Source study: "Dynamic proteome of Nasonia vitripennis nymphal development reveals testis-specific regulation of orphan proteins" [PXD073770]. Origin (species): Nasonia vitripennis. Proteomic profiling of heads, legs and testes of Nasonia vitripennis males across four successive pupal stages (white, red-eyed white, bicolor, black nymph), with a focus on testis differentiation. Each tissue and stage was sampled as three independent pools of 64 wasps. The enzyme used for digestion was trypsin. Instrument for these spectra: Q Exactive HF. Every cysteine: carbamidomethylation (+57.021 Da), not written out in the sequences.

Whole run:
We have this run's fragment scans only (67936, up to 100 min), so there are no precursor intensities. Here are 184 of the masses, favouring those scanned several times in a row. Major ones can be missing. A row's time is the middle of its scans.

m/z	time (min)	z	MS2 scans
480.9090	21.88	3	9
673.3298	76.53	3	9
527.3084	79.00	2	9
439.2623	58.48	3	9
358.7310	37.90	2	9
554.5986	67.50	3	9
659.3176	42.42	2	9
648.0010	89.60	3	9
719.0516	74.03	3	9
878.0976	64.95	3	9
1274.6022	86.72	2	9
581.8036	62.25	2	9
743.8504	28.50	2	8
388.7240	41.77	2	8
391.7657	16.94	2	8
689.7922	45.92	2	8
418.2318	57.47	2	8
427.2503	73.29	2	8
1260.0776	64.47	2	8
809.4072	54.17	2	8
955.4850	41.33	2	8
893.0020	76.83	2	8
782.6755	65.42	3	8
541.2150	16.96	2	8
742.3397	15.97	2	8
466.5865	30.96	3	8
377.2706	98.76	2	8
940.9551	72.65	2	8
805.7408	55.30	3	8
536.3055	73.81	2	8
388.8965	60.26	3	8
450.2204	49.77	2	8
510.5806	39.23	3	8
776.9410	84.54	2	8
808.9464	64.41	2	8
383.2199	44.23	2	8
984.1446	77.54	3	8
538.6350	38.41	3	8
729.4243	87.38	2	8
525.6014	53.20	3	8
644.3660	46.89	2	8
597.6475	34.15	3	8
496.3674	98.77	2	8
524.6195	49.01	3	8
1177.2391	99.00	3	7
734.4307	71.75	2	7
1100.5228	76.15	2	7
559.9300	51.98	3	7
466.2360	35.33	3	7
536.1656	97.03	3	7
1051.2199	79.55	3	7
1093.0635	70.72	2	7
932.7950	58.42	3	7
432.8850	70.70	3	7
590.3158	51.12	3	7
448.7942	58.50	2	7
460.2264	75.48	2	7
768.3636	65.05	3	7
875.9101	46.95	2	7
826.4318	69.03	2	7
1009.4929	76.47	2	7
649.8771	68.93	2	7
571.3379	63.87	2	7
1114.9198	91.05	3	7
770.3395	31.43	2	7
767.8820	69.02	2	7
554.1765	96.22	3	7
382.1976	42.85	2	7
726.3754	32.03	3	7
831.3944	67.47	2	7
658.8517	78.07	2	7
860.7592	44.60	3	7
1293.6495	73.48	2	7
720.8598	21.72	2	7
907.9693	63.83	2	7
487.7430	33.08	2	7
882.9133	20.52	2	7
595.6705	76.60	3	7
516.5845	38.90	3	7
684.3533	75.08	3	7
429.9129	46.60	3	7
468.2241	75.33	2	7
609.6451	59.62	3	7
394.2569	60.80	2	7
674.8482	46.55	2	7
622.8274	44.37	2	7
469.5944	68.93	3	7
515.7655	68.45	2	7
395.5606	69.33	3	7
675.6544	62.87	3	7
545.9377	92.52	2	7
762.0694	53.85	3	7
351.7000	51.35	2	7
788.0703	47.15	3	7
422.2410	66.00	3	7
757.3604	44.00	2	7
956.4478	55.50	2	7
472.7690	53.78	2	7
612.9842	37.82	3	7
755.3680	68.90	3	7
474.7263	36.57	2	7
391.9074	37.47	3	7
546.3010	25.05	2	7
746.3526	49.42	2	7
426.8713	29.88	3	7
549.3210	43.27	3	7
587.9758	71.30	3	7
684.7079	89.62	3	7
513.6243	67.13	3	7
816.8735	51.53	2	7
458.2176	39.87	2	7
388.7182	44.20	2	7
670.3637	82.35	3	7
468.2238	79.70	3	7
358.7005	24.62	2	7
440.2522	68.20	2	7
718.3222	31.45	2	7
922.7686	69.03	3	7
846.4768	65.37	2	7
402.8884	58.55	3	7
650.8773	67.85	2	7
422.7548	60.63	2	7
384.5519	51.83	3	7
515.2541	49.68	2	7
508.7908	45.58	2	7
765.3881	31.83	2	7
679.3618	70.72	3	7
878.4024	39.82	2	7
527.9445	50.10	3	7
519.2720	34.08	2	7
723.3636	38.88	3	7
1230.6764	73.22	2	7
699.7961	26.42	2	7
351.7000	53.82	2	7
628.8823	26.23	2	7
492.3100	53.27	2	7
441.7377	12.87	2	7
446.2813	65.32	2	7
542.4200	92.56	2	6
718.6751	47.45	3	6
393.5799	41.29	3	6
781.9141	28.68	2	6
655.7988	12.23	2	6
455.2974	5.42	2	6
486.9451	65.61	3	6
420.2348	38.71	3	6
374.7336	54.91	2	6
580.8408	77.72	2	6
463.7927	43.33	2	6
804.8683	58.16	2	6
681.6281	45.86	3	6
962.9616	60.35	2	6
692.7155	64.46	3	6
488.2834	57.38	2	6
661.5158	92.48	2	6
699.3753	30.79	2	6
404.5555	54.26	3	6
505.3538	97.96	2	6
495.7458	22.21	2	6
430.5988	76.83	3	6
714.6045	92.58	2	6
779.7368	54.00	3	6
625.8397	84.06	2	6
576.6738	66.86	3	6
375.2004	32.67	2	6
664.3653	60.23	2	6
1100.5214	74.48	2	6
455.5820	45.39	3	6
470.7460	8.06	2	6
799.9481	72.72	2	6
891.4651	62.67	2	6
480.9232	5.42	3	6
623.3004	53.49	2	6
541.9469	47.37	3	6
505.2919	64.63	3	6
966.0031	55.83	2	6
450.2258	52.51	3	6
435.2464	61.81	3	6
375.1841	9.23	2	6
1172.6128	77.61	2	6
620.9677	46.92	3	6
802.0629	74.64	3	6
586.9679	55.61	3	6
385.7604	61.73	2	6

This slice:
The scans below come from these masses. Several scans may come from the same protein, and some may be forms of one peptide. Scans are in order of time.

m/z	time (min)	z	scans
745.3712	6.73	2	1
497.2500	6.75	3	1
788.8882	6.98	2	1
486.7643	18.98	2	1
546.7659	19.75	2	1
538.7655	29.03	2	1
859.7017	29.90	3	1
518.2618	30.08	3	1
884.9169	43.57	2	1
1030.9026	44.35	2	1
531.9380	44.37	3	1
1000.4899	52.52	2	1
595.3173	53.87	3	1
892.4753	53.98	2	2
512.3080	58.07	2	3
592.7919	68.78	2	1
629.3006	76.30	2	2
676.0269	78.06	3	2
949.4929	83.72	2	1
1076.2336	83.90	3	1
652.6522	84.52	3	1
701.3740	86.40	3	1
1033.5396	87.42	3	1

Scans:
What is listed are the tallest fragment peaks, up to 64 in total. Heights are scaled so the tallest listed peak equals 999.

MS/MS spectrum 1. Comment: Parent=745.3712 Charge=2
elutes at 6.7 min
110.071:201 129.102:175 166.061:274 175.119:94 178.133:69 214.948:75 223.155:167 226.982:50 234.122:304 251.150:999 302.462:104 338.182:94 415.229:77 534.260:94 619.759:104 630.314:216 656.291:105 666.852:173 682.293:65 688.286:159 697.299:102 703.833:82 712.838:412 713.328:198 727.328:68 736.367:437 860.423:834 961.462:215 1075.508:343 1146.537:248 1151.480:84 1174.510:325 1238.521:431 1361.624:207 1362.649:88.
Assignment: KGSAANTPTQSASNR
Confidence: 0.99
Competing matches: none found
Source protein: a variant or close relative of ENTH domain-containing protein (A0A7M7Q937)
Assigned peaks:
175.119  y1
415.229  b5
534.260  y5
630.314  b7
736.367  parent-H2O²⁺
860.423  y8
961.462  y9
1075.508  y10
1146.537  y11
1361.624  y14

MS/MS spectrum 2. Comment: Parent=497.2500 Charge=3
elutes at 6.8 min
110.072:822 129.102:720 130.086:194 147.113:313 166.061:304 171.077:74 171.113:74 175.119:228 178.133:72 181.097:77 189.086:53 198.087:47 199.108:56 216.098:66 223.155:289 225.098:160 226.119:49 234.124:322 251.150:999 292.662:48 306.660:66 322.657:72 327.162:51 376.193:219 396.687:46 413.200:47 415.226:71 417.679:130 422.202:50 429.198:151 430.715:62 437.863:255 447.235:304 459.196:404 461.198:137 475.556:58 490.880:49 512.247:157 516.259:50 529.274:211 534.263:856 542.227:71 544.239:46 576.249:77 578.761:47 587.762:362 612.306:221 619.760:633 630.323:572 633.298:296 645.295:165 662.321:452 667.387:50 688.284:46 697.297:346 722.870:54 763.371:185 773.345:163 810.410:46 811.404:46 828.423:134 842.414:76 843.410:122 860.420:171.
The same neutral mass as scan 1, at another charge and at about the same time. Shared peaks include that scan's b5, b7, y1, y5 and y8.
Assignment: KGSAANTPTQSASNR
Confidence: 0.99
Competing matches: none found
Source protein: a variant or close relative of ENTH domain-containing protein (A0A7M7Q937)
Assigned peaks:
175.119  y1
198.087  int. GSA-H2O
216.098  int. GSA
306.660  b7-H2O²⁺
322.657  y6-H2O²⁺
327.162  b4-NH3
376.193  y3
415.226  b5
422.202  y8-NH3²⁺
430.715  y8²⁺
447.235  y4
512.247  b6-NH3
516.259  y5-H2O
529.274  b6
534.263  y5
612.306  b7-H2O
630.323  b7
645.295  y6-NH3
662.321  y6
763.371  y7
810.410  b9-H2O
811.404  b9-NH3
828.423  b9
842.414  y8-H2O
860.420  y8

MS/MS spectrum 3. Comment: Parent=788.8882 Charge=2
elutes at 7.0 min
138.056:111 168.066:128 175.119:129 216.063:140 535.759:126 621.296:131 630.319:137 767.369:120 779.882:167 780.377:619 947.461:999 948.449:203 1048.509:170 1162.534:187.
Assignment: KGSAANTPTQSASSNR
Confidence: 0.90
Competing matches: none found
Source protein: ENTH domain-containing protein (A0A7M7Q937)
Assigned peaks:
175.119  y1
621.296  y6
630.319  b7
779.882  parent-H2O²⁺
780.377  parent-NH3²⁺
947.461  y9
1048.509  y10
1162.534  y11

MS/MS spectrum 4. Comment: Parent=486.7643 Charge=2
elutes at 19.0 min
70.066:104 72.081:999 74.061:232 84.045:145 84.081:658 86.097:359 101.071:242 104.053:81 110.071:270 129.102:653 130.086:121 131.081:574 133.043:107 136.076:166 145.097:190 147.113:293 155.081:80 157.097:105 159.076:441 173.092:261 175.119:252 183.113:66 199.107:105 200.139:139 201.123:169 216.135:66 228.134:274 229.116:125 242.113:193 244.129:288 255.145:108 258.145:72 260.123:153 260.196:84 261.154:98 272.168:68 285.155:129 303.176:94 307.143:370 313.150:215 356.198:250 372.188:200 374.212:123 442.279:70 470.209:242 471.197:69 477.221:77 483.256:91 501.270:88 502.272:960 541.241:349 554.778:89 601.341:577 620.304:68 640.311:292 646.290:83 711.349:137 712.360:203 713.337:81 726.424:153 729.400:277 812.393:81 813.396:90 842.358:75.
Assignment: SGVQVGAAGAR
Confidence: 0.99
Competing matches: none found
Source protein: ENTH domain-containing protein (A0A7M7Q937)
Assigned peaks:
72.081  imm(V)
84.045  imm(Q-NH3)
101.071  imm(Q)
175.119  y1
216.135  a3
228.134  int. VGA
244.129  b3
285.155  int. GVQ
303.176  y3
372.188  b4
374.212  y4
502.272  y6
601.341  y7
729.400  y8

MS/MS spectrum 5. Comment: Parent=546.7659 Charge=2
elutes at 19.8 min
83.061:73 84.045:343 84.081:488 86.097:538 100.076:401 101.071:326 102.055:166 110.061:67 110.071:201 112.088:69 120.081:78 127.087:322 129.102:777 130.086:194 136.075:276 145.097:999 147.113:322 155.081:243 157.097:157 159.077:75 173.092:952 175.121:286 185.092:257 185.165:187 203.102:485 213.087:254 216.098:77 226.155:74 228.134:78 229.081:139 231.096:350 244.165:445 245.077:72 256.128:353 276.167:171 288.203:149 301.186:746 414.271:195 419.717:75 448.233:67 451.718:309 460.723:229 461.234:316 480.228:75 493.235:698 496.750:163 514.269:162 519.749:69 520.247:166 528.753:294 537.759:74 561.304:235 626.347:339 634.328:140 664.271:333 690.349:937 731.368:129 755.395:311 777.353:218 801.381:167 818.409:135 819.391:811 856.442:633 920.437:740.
Assignment: ATTEEM[+15.9949]IGPK
Confidence: 0.99
Competing matches: none found
Source protein: ENTH domain-containing protein (A0A7M7Q937)
Assigned peaks:
84.045  imm(E-H2O)
84.081  imm(K-NH3)
86.097  imm(L/I)
102.055  imm(E)
129.102  y1-H2O
130.086  y1-NH3
145.097  a2
147.113  y1
155.081  b2-H2O
173.092  b2
185.092  int. TT-H2O
203.102  int. TT
213.087  int. TE-H2O
226.155  y2-H2O
231.096  int. TE
244.165  y2
256.128  b3-H2O
301.186  y3
414.271  y4
451.718  y8-H2O²⁺
460.723  y8²⁺
537.759  parent-H2O²⁺
561.304  y5
626.347  y6-CH4SO
690.349  y6
755.395  y7-CH4SO
801.381  y7-H2O
819.391  y7
856.442  y8-CH4SO
920.437  y8

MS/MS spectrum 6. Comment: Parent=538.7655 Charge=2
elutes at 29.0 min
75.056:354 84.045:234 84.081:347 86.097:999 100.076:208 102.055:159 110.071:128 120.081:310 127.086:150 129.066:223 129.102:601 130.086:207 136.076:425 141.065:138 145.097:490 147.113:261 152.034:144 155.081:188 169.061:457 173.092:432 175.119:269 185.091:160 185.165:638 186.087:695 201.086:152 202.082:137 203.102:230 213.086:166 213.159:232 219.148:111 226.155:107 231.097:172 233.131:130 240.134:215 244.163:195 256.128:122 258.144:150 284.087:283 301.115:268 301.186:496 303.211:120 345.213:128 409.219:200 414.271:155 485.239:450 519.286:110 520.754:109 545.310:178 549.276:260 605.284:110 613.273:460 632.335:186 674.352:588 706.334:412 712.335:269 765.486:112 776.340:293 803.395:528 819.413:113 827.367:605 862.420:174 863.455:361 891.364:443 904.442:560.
Against scan 5, this peptide measures about 16.00 Da lighter. Recurring here: scan 5's b2, y1, y2, y3 and y4. Moved by the same mass: scan 5's y5 to 545.310, y6 to 674.352, y7 to 803.395, y8 to 904.442.
Assignment: ATTEEMIGPK
Confidence: 0.90
Competing matches: none found
Source protein: ENTH domain-containing protein (A0A7M7Q937)
Assigned peaks:
84.045  imm(E-H2O)
84.081  imm(K-NH3)
86.097  imm(L/I)
102.055  imm(E)
129.102  y1-H2O
130.086  y1-NH3
145.097  a2
147.113  y1
155.081  b2-H2O
173.092  b2
226.155  y2-H2O
244.163  y2
256.128  b3-H2O
301.186  y3
414.271  y4
545.310  y5
674.352  y6
776.340  b7
803.395  y7
904.442  y8
Likely interfering peptide: GQDYGM[+15.9949]FSR (2+), giving y1 175.119, b2 186.087, b3 301.115, y3 409.219, y5 613.273, y7 891.364

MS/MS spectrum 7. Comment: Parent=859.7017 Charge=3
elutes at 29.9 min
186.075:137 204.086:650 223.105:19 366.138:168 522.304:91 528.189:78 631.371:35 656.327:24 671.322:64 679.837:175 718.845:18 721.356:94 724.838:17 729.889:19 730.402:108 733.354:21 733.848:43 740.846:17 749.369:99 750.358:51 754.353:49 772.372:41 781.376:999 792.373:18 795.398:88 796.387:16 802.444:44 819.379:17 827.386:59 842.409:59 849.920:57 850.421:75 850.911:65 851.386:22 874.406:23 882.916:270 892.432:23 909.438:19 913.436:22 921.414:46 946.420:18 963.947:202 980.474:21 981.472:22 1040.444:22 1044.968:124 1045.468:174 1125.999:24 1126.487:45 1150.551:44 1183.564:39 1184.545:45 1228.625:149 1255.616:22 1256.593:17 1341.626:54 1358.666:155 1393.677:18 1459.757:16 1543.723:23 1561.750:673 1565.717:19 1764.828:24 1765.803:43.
Assignment: SYKAN[+1216.4229]GTDFSIR isolated at M+2
Confidence: 0.90
Competing matches: none found
Source protein: Peptidase A1 domain-containing protein (100114169, A0A7M7G1X4)
Assigned peaks:
186.075  oxonium HexNAc-H2O
204.086  oxonium HexNAc
223.105  a2
366.138  oxonium HexHexNAc
522.304  y4
528.189  oxonium Hex2HexNAc
679.837  Y0²⁺
721.356  y6-NH3
781.376  Y1²⁺
795.398  y7
882.916  Y2²⁺
909.438  y8
963.947  Y3²⁺
980.474  y9
981.472  y9 13C
1044.968  Y4²⁺
1045.468  Y4²⁺ 13C
1125.999  Y5²⁺
1184.545  b11
1358.666  Y0
1561.750  Y1
1764.828  Y2

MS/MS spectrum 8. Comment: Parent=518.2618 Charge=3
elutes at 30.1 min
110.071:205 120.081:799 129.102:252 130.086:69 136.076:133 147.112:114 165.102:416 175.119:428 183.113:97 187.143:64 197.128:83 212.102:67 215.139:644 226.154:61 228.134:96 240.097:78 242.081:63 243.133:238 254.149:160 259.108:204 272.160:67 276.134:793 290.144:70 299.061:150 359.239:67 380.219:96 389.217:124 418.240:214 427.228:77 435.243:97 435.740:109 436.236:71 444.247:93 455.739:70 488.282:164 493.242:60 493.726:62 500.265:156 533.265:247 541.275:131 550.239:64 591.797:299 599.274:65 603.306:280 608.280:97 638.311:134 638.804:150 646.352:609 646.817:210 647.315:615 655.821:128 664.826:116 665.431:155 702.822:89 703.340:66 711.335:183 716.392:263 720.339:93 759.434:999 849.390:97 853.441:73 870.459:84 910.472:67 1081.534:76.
Assignment: LEQTGNGHIDEALR
Confidence: 0.99
Competing matches: none found
Source protein: ENTH domain-containing protein (A0A7M7Q937)
Assigned peaks:
110.071  imm(H)
175.119  y1
215.139  a2
243.133  b2
359.239  y3
427.228  y7²⁺
455.739  y8²⁺
488.282  y4
541.275  y10²⁺
591.797  y11²⁺
603.306  y5
646.817  y12-H2O²⁺
647.315  y12-NH3²⁺
655.821  y12²⁺
711.335  y13-H2O²⁺
716.392  y6
720.339  y13²⁺
853.441  y7
910.472  y8
1081.534  y10

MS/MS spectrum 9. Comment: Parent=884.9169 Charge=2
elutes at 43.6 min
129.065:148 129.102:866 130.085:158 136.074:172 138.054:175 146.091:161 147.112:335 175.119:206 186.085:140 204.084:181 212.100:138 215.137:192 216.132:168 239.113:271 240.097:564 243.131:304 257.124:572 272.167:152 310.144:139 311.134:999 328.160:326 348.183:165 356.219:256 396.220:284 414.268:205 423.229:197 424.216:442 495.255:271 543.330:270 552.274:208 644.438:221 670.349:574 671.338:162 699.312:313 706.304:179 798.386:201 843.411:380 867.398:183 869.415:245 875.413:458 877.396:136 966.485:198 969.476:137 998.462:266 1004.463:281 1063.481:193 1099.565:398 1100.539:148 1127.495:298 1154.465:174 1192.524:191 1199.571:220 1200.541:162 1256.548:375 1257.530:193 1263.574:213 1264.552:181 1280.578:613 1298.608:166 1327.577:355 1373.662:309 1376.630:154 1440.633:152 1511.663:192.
Assignment: QQALAEEEAVM[+15.9949]NQYK isolated at M+1
Confidence: 0.99
Competing matches: none found
Source protein: ENTH domain-containing protein (A0A7M7Q937)
Assigned peaks:
129.102  y1-H2O
130.085  y1-NH3
136.074  imm(Y)
147.112  y1
239.113  b2-H2O
240.097  b2-NH3
257.124  b2
311.134  b3-NH3
328.160  b3
423.229  b4-H2O
424.216  b4-NH3
495.255  b5-NH3
552.274  y4
699.312  y5
798.386  y6
869.415  y7
875.413  parent-H2O²⁺
998.462  y8
1127.495  y9
1256.548  y10
1263.574  y11-CH4SO
1327.577  y11
1440.633  b13-H2O

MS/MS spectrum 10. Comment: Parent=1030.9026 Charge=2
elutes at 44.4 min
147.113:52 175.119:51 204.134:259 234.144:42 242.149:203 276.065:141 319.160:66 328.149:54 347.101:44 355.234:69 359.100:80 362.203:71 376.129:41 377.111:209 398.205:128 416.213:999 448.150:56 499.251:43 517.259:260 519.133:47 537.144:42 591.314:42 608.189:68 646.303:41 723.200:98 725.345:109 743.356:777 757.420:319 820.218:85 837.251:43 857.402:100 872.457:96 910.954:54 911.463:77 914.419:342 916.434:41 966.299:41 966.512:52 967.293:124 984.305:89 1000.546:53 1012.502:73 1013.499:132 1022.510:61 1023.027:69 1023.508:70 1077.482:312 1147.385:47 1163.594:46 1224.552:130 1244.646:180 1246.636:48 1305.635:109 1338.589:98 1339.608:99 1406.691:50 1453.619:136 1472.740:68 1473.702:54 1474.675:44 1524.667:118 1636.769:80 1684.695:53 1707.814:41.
Assignment: none found
Seems to contain ions of: LQLATEENYKDPANIQSK (2+), giving y1 147.113, y2 234.144, b2 242.149, b3 355.234, y3 362.203, y7 757.420, y9 1000.546, b11 1305.635, y12 1406.691, y15 1707.814

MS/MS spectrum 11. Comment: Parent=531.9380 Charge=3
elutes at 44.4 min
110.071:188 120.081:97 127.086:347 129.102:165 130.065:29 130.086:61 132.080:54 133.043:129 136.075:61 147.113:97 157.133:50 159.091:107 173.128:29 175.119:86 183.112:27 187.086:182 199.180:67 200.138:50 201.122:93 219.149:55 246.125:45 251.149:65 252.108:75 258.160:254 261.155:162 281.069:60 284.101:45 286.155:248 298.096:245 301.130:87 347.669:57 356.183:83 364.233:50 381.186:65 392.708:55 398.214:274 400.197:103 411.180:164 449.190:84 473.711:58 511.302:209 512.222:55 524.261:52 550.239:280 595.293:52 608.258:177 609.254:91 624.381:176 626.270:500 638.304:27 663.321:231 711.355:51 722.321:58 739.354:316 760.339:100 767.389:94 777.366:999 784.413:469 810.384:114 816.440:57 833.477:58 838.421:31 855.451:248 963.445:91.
Assignment: CHITNIACLLHNK
Confidence: 0.99
Competing matches: none found
Source protein: Peptidase A1 domain-containing protein (100114169, A0A7M7G1X4)
Assigned peaks:
110.071  imm(H)
129.102  y1-H2O
130.086  y1-NH3
133.043  a1
147.113  y1
251.149  int. HI
252.108  int. HN
261.155  y2
298.096  b2
364.233  int. LLH
381.186  y3-NH3
392.708  y6²⁺
398.214  y3
411.180  b3
511.302  y4
512.222  b4
524.261  int. CLLH
608.258  b5-H2O
624.381  y5
626.270  b5
711.355  a6
722.321  b6-NH3
739.354  b6
767.389  y6-NH3
784.413  y6
810.384  b7
838.421  y7-NH3
855.451  y7
Likely interfering peptide: VWNLTNCR (2+), giving y1 175.119, b2 286.155, b3 400.197, y3 449.190, y4 550.239, y5 663.321, y6 777.366, y7 963.445

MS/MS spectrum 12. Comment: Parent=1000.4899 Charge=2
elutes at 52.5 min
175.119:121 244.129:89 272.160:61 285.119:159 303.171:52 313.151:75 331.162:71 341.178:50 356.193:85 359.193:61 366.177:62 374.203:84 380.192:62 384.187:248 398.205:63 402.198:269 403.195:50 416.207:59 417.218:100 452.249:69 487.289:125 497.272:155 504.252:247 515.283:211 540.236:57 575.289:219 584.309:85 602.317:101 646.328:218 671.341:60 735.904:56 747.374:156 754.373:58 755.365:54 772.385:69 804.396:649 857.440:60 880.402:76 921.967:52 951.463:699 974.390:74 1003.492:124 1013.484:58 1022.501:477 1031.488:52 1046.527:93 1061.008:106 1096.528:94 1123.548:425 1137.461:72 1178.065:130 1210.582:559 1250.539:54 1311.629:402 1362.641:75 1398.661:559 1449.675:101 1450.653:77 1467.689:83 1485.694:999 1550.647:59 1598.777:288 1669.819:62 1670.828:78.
Assignment: SGVSALSSTSTAFGTAASNQR
Confidence: 0.99
Competing matches: none found
Source protein: ENTH domain-containing protein (A0A7M7Q937)
Assigned peaks:
175.119  y1
244.129  b3
272.160  int. SAL
313.151  b4-H2O
331.162  b4
359.193  int. SALS
374.203  a5
384.187  b5-H2O
402.198  b5
417.218  y3
487.289  a6
497.272  b6-H2O
504.252  y4
515.283  b6
575.289  y5
584.309  b7-H2O
602.317  b7
646.328  y6
671.341  b8-H2O
747.374  y7
772.385  b9-H2O
804.396  y8
951.463  y9
1022.501  y10
1123.548  y11
1210.582  y12
1311.629  y13
1398.661  y14
1467.689  y15-H2O
1485.694  y15
1598.777  y16
1669.819  y17
1670.828  y17 13C

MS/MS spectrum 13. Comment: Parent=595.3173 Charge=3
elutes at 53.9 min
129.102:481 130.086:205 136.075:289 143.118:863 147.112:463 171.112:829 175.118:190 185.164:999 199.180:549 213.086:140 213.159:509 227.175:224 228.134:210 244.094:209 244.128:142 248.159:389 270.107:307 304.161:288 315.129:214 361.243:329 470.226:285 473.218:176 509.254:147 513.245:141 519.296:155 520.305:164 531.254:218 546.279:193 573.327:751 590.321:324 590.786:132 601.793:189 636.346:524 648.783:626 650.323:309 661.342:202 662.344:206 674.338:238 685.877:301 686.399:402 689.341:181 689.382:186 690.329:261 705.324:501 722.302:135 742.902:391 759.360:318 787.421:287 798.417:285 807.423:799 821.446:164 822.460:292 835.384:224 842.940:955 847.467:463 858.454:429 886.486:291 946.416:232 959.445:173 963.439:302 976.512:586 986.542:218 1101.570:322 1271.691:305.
Assignment: VAENVGIDKGDIPDLTK
Confidence: 0.99
Competing matches: none found
Source protein: ENTH domain-containing protein (A0A7M7Q937)
Assigned peaks:
129.102  y1-H2O
130.086  y1-NH3
143.118  a2
147.112  y1
171.112  b2
213.086  int. PD
244.094  int. EN
244.128  int. DK
248.159  y2
315.129  int. AEN
361.243  y3
573.327  y5
636.346  y12²⁺
685.877  y13²⁺
686.399  y6
742.902  y14²⁺
798.417  y15-H2O²⁺
807.423  y15²⁺
842.940  y16²⁺
858.454  y8
986.542  y9
1101.570  y10
1271.691  y12

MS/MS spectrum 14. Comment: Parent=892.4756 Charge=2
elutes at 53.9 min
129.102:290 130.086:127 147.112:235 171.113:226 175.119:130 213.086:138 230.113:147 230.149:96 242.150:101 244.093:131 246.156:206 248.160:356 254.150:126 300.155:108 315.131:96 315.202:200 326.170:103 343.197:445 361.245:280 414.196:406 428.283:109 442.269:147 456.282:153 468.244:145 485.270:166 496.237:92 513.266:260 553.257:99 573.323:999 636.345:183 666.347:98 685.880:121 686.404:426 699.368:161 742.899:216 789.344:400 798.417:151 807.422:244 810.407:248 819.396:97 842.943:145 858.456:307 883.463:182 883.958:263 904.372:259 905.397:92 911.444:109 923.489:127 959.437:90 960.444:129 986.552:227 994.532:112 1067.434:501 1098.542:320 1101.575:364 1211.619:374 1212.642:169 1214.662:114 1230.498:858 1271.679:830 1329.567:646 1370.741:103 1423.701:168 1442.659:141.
The same neutral mass as scan 13, at another charge and at about the same time. Recurring here: scan 13's y9, y10, y12, y12²⁺, y13²⁺, y14²⁺, y15²⁺ and y16²⁺.
Assignment: VAENVGIDKGDIPDLTK
Confidence: 0.99
Competing matches: none found
Source protein: ENTH domain-containing protein (A0A7M7Q937)
Assigned peaks:
129.102  y1-H2O
130.086  y1-NH3
147.112  y1
171.113  b2
213.086  int. PD
230.149  y2-H2O
244.093  int. EN
248.160  y2
300.155  b3
315.131  int. AEN
326.170  int. DIP
361.245  y3
414.196  b4
485.270  y9-NH3²⁺
496.237  b5-NH3
513.266  b5
553.257  b6-NH3
573.323  y5
636.345  y12²⁺
666.347  b7-NH3
685.880  y13²⁺
686.404  y6
742.899  y14²⁺
798.417  y15-H2O²⁺
807.422  y15²⁺
810.407  b16-H2O²⁺
842.943  y16²⁺
858.456  y8
883.463  parent-H2O²⁺
883.958  parent-NH3²⁺
986.552  y9
1098.542  b11
1101.575  y10
1211.619  b12
1214.662  y11
1271.679  y12
1370.741  y13
1423.701  b14
Likely interfering peptide: LTGAIVYYDGQQDDAR (2+), giving y1 175.119, y2 246.156, b4 343.197, b5 456.282, y7 789.344, y8 904.372, y9 1067.434, y10 1230.498, y11 1329.567, y12 1442.659

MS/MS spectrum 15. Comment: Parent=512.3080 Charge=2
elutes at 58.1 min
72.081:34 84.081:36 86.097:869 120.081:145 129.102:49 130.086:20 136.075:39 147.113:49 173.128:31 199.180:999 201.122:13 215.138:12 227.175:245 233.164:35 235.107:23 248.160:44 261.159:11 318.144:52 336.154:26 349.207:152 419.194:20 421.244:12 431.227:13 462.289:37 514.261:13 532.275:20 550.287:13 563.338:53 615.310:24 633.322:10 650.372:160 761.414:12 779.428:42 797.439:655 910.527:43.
Assignment: LIFSTITTK
Confidence: 0.99
Competing matches: none found
Source protein: 26S proteasome regulatory subunit 6B (100115297, A0A7M7G292)
Assigned peaks:
84.081  imm(K-NH3)
86.097  imm(L/I)
120.081  imm(F)
129.102  y1-H2O
130.086  y1-NH3
147.113  y1
199.180  a2
215.138  int. TI
227.175  b2
233.164  int. IF-CO
235.107  int. FS
248.160  y2
261.159  int. IF
318.144  int. FST-H2O
336.154  int. FST
349.207  y3
462.289  y4
563.338  y5
650.372  y6
779.428  y7-H2O
797.439  y7
910.527  y8

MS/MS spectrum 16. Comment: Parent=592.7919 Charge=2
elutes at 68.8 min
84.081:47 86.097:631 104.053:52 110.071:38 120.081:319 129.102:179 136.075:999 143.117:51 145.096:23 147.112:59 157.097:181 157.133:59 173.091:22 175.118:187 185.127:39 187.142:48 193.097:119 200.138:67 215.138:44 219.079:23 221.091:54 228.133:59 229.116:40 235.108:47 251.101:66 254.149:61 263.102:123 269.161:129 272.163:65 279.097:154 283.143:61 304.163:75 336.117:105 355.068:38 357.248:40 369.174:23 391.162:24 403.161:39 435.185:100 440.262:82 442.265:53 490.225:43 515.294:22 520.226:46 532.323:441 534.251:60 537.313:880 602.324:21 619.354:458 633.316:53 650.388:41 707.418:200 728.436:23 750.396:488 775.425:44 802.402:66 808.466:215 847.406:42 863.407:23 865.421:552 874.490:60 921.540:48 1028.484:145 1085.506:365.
Assignment: VGYDMSPFIR
Confidence: 0.99
Competing matches: none found
Source protein: ENTH domain-containing protein (A0A7M7Q937)
Assigned peaks:
86.097  imm(L/I)
104.053  imm(M)
120.081  imm(F)
129.102  a2
136.075  imm(Y)
157.097  b2
175.118  y1
193.097  int. GY-CO
219.079  int. MS
221.091  int. GY
251.101  int. YD-CO
279.097  int. YD
336.117  int. GYD
435.185  b4
515.294  y4-NH3
532.323  y4
534.251  y9-H2O²⁺
602.324  y5-NH3
619.354  y5
750.396  y6
847.406  y7-H2O
865.421  y7
1028.484  y8
1085.506  y9
Likely interfering peptide: FDLTGIPPAPR (2+), giving b2 263.102, y4 440.262, y5 537.313, y7 707.418, y8 808.466

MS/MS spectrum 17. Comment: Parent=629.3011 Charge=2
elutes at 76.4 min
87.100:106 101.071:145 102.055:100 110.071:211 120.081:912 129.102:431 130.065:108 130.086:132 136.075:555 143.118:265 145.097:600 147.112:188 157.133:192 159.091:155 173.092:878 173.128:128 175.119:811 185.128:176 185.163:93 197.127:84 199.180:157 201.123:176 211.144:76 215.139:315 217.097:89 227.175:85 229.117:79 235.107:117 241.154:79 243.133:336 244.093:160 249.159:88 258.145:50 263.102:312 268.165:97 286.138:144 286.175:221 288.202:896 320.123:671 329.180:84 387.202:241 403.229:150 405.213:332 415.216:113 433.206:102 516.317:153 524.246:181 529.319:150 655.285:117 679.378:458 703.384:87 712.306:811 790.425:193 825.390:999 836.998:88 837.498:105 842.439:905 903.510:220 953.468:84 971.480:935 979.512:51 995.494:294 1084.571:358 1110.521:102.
Assignment: FDGILGMAYDR
Confidence: 0.99
Competing matches: none found
Source protein: Peptidase A1 domain-containing protein (100114169, A0A7M7G1X4)
Assigned peaks:
120.081  imm(F)
136.075  imm(Y)
175.119  y1
235.107  a2
263.102  b2
286.138  int. DGI
320.123  b3
405.213  a4
433.206  b4
524.246  y4
655.285  y5
712.306  y6
825.390  y7
995.494  y9
1110.521  y10
Likely interfering peptide: TAIEYYLDLR (2+), giving b2 173.092, b3 286.175, y2 288.202, y3 403.229, b4 415.216, y4 516.317, y5 679.378, y6 842.439, y7 971.480, y8 1084.571

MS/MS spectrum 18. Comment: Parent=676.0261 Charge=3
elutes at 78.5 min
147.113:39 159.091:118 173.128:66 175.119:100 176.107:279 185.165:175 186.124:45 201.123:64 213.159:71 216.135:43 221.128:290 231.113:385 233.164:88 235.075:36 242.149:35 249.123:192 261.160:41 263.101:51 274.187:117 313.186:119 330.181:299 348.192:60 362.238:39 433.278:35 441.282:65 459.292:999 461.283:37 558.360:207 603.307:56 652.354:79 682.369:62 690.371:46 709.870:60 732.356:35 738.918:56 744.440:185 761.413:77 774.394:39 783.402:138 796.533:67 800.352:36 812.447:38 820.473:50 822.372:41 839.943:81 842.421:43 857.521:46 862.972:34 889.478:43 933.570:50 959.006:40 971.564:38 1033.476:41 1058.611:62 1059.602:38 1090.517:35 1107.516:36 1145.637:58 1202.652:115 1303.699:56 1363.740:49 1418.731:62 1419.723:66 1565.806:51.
Assignment: FTVIFDTGSSNLWVPSKK
Confidence: 0.99
Competing matches: none found
Source protein: Peptidase A1 domain-containing protein (100114169, A0A7M7G1X4)
Assigned peaks:
147.113  y1
159.091  imm(W)
173.128  int. TV-CO
185.165  int. VI-CO
201.123  int. TV
213.159  int. VI
216.135  int. SK
221.128  a2
231.113  b2-H2O
233.164  int. IF-CO
249.123  b2
261.160  int. IF
263.101  int. FD
313.186  int. PSK
330.181  b3-H2O
348.192  b3
362.238  y3
441.282  y4-H2O
459.292  y4
558.360  y5
652.354  y12²⁺
709.870  y13²⁺
744.440  y6
774.394  y14-H2O²⁺
783.402  y14²⁺
839.943  y15²⁺
857.521  y7
889.478  y16²⁺
971.564  y8
1145.637  y10
1202.652  y11
1303.699  y12
1418.731  y13
1419.723  y13 13C
1565.806  y14

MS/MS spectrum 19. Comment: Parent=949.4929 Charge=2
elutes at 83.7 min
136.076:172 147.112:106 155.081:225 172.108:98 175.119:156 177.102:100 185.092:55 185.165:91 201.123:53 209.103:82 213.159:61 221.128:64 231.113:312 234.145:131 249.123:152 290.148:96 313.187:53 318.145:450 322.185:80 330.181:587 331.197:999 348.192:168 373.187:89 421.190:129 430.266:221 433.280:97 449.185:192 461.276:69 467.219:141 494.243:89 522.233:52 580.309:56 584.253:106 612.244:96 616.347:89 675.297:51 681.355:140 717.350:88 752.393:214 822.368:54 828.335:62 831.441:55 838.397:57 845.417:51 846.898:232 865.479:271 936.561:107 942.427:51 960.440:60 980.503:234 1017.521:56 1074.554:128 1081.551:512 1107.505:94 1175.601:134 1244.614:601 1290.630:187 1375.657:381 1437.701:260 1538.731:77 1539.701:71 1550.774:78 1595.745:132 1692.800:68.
Compared with scan 18, this peptide measures about 128.09 Da lighter. Recurring here: scan 18's b2, b3 and y1. Moved by the same mass: that scan's y3 to 234.145 (y2 here), y4 to 331.197 (y3 here), y5 to 430.266 (y4 here), y6 to 616.347 (y5 here), y11 to 1074.554 (y10 here).
Assignment: FTVIFDTGSSNLWVPSK
Confidence: 0.99
Competing matches: none found
Source protein: Peptidase A1 domain-containing protein (100114169, A0A7M7G1X4)
Assigned peaks:
147.112  y1
221.128  a2
231.113  b2-H2O
234.145  y2
249.123  b2
313.187  y3-H2O
330.181  b3-H2O
331.197  y3
348.192  b3
430.266  y4
433.280  a4
461.276  b4
616.347  y5
1074.554  y10
1175.601  y11
1290.630  y12
1437.701  y13
1550.774  y14
Likely interfering peptide: GFPGYMYTDLATIYER (2+), giving y1 175.119, b5 522.233, y4 580.309, y5 681.355, y6 752.393, y7 865.479, y8 980.503, y9 1081.551, y10 1244.614, y11 1375.657, y13 1595.745, y14 1692.800

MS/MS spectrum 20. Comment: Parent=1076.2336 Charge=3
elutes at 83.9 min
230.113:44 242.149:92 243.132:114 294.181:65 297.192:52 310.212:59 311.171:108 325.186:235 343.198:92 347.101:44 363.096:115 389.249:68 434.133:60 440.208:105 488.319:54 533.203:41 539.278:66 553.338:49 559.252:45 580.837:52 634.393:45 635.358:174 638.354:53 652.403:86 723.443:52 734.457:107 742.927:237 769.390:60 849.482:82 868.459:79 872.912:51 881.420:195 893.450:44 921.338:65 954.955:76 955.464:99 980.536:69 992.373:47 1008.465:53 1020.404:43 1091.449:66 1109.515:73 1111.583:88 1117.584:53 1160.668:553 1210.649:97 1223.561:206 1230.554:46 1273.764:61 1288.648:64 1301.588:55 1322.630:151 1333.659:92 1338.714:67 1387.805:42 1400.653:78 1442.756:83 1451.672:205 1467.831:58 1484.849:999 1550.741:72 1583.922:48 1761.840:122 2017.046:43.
Assignment: IGATPIVAGEAMVSCDAVPNLPTIDFVVGGKK
Confidence: 0.99
Competing matches: none found
Source protein: Peptidase A1 domain-containing protein (100114169, A0A7M7G1X4)
Assigned peaks:
230.113  int. GAT
242.149  b3
310.212  int. PIV
311.171  int. VPN
325.186  b4-H2O
343.198  b4
347.101  int. CDA
363.096  int. SCD
389.249  y4
434.133  int. SCDA
488.319  y5
553.338  b6
580.837  y11²⁺
634.393  b7-H2O
652.403  b7
723.443  b8
734.457  y7
742.927  y14²⁺
849.482  y8
980.536  b11
1111.583  b12
1160.668  y11
1210.649  b13
1273.764  y12
1387.805  y13
1442.756  y28²⁺
1467.831  y14-NH3
1484.849  y14
1583.922  y15
2017.046  y19
Likely interfering peptide: ELFPNVEVNTDEEPMLFK (2+), giving b2 243.132, y2 294.181, y5 635.358, y7 893.450, y8 1008.465, y9 1109.515, y10 1223.561, y11 1322.630, y12 1451.672, y13 1550.741, y15 1761.840

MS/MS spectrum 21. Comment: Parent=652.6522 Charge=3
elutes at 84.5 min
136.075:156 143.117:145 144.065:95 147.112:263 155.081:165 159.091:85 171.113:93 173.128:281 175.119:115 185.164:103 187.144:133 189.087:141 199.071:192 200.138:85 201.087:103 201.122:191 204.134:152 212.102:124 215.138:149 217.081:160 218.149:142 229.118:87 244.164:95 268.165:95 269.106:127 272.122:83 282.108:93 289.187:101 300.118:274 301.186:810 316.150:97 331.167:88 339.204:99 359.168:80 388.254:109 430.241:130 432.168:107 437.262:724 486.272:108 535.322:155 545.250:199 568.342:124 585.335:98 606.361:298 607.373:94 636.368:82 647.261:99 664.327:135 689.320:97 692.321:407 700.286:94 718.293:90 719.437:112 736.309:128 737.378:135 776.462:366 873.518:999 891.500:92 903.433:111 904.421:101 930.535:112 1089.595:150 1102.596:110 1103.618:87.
Assignment: DTTFAEAMSEPGLAFVAAK
Confidence: 0.99
Competing matches: none found
Source protein: Peptidase A1 domain-containing protein (100114169, A0A7M7G1X4)
Assigned peaks:
143.117  int. GL-CO
147.112  y1
155.081  int. PG
171.113  int. GL
189.087  a2
199.071  b2-H2O
200.138  y2-H2O
201.087  int. AE
201.122  y2-NH3
217.081  b2
218.149  y2
268.165  y5²⁺
272.122  int. AEA
289.187  y3
300.118  b3-H2O
339.204  int. PGLA
388.254  y4
437.262  y9²⁺
486.272  int. PGLAF
535.322  y5
585.335  int. PGLAFV
606.361  y6
647.261  b6-H2O
719.437  y7
736.309  b7
737.378  y15-H2O²⁺
776.462  y8
873.518  y9
1089.595  y11

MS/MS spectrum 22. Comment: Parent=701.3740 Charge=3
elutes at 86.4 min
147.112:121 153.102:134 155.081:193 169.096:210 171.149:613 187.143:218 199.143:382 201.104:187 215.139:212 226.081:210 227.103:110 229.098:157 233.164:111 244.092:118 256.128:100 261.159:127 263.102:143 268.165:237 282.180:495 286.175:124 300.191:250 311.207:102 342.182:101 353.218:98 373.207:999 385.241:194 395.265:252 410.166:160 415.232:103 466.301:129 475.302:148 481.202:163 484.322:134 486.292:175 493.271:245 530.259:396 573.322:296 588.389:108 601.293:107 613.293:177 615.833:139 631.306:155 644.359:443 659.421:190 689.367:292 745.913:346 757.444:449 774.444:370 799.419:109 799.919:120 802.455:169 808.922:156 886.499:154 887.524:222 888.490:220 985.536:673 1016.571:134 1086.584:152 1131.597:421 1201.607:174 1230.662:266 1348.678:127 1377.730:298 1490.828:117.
Assignment: ENSPAIIFVDEIDAIATKR
Confidence: 0.99
Competing matches: none found
Source protein: 26S proteasome regulatory subunit 6B (100115297, A0A7M7G292)
Assigned peaks:
226.081  b2-H2O
244.092  b2
256.128  int. SPA
268.165  int. IAT-H2O
282.180  int. PAI
286.175  int. IAT
395.265  int. PAII
410.166  b4-H2O
475.302  y4
481.202  b5-H2O
588.389  y5
615.833  y11²⁺
659.421  y6
689.367  y12²⁺
745.913  y13²⁺
774.444  y7
802.455  y14²⁺
886.499  y16²⁺
887.524  y8
1016.571  y9
1131.597  y10
1230.662  y11
1377.730  y12
1490.828  y13
Likely interfering peptide: VVTIAPGLFDTPMLASLPEK (3+), giving y1 147.112, b2 199.143, b3 300.191, y3 373.207, y4 486.292, y5 573.322, y6 644.359, y7 757.444, y9 985.536, y10 1086.584, y11 1201.607, y12 1348.678

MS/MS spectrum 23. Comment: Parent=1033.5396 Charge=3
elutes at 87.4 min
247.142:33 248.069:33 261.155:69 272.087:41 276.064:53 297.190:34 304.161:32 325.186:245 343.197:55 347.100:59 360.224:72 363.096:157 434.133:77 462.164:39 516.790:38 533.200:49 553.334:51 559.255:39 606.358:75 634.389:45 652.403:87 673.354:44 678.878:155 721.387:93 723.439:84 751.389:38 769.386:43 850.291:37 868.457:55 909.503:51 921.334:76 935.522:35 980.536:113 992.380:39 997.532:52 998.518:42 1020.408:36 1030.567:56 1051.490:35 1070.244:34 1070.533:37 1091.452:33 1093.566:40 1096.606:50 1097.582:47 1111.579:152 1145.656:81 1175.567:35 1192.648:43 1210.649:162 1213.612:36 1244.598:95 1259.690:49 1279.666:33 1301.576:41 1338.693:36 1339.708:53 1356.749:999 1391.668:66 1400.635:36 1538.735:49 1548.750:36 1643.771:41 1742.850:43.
Against scan 20, the neutral mass is about 128.08 Da lighter. Recurring here: scan 20's b4, b6, b7, b8, b11, b12 and b13. Moved by the same mass, divided by the ion's charge: scan 20's y8 to 721.387 (y7 here), y11²⁺ to 516.790 (y10²⁺ here), y14 to 1356.749 (y13 here), y14²⁺ to 678.878 (y13²⁺ here).
Assignment: IGATPIVAGEAMVSCDAVPNLPTIDFVVGGK
Confidence: 0.99
Competing matches: none found
Source protein: Peptidase A1 domain-containing protein (100114169, A0A7M7G1X4)
Assigned peaks:
247.142  int. FV
248.069  int. SC
261.155  y3
276.064  int. CD
325.186  b4-H2O
343.197  b4
347.100  int. CDA
360.224  y4
363.096  int. SCD
434.133  int. SCDA
462.164  int. VSCD
516.790  y10²⁺
553.334  b6
606.358  y6
634.389  b7-H2O
652.403  b7
673.354  int. PTIDFV
678.878  y13²⁺
721.387  y7
723.439  b8
909.503  b10
935.522  y9
980.536  b11
1093.566  b12-H2O
1111.579  b12
1145.656  y11
1192.648  b13-H2O
1210.649  b13
1259.690  y12
1279.666  b14-H2O
1356.749  y13
1643.771  b17
1742.850  b18

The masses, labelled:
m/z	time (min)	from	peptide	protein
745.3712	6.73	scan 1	KGSAANTPTQSASNR	a variant or close relative of ENTH domain-containing protein (A0A7M7Q937)
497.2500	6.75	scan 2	KGSAANTPTQSASNR	a variant or close relative of ENTH domain-containing protein (A0A7M7Q937)
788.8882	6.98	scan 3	KGSAANTPTQSASSNR	ENTH domain-containing protein (A0A7M7Q937)
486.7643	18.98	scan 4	SGVQVGAAGAR	ENTH domain-containing protein (A0A7M7Q937)
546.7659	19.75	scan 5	ATTEEM[+15.9949]IGPK	ENTH domain-containing protein (A0A7M7Q937)
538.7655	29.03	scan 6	ATTEEMIGPK	ENTH domain-containing protein (A0A7M7Q937)
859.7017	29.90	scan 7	SYKAN[+1216.4229]GTDFSIR isolated at M+2	Peptidase A1 domain-containing protein (A0A7M7G1X4)
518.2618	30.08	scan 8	LEQTGNGHIDEALR	ENTH domain-containing protein (A0A7M7Q937)
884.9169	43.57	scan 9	QQALAEEEAVM[+15.9949]NQYK isolated at M+1	ENTH domain-containing protein (A0A7M7Q937)
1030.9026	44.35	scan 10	unlabelled	-
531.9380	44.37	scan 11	CHITNIACLLHNK	Peptidase A1 domain-containing protein (A0A7M7G1X4)
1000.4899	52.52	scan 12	SGVSALSSTSTAFGTAASNQR	ENTH domain-containing protein (A0A7M7Q937)
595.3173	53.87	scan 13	VAENVGIDKGDIPDLTK	ENTH domain-containing protein (A0A7M7Q937)
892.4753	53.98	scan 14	VAENVGIDKGDIPDLTK	ENTH domain-containing protein (A0A7M7Q937)
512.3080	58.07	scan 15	LIFSTITTK	26S proteasome regulatory subunit 6B (A0A7M7G292)
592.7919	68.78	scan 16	VGYDMSPFIR	ENTH domain-containing protein (A0A7M7Q937)
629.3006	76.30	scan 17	FDGILGMAYDR	Peptidase A1 domain-containing protein (A0A7M7G1X4)
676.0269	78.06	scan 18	FTVIFDTGSSNLWVPSKK	Peptidase A1 domain-containing protein (A0A7M7G1X4)
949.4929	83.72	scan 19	FTVIFDTGSSNLWVPSK	Peptidase A1 domain-containing protein (A0A7M7G1X4)
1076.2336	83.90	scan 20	IGATPIVAGEAMVSCDAVPNLPTIDFVVGGKK	Peptidase A1 domain-containing protein (A0A7M7G1X4)
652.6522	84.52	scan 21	DTTFAEAMSEPGLAFVAAK	Peptidase A1 domain-containing protein (A0A7M7G1X4)
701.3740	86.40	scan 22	ENSPAIIFVDEIDAIATKR	26S proteasome regulatory subunit 6B (A0A7M7G292)
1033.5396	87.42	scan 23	IGATPIVAGEAMVSCDAVPNLPTIDFVVGGK	Peptidase A1 domain-containing protein (A0A7M7G1X4)

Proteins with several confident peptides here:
- Scans 1, 2, 3, 4, 5, 6, 8, 9, 12, 13, 14 and 16: 9 peptides of ENTH domain-containing protein (A0A7M7Q937) or of its close relatives.
- Scans 7, 11, 17, 18, 19, 20, 21 and 23: 8 peptides of Peptidase A1 domain-containing protein (100114169, A0A7M7G1X4). These scans cover residues 78-108, 116-127, 151-180 and 289-320 of its 384 residues.
- Scans 15 and 22: 2 peptides of 26S proteasome regulatory subunit 6B (100115297, A0A7M7G292). These scans cover residues 253-271 and 340-348 of its 415 residues.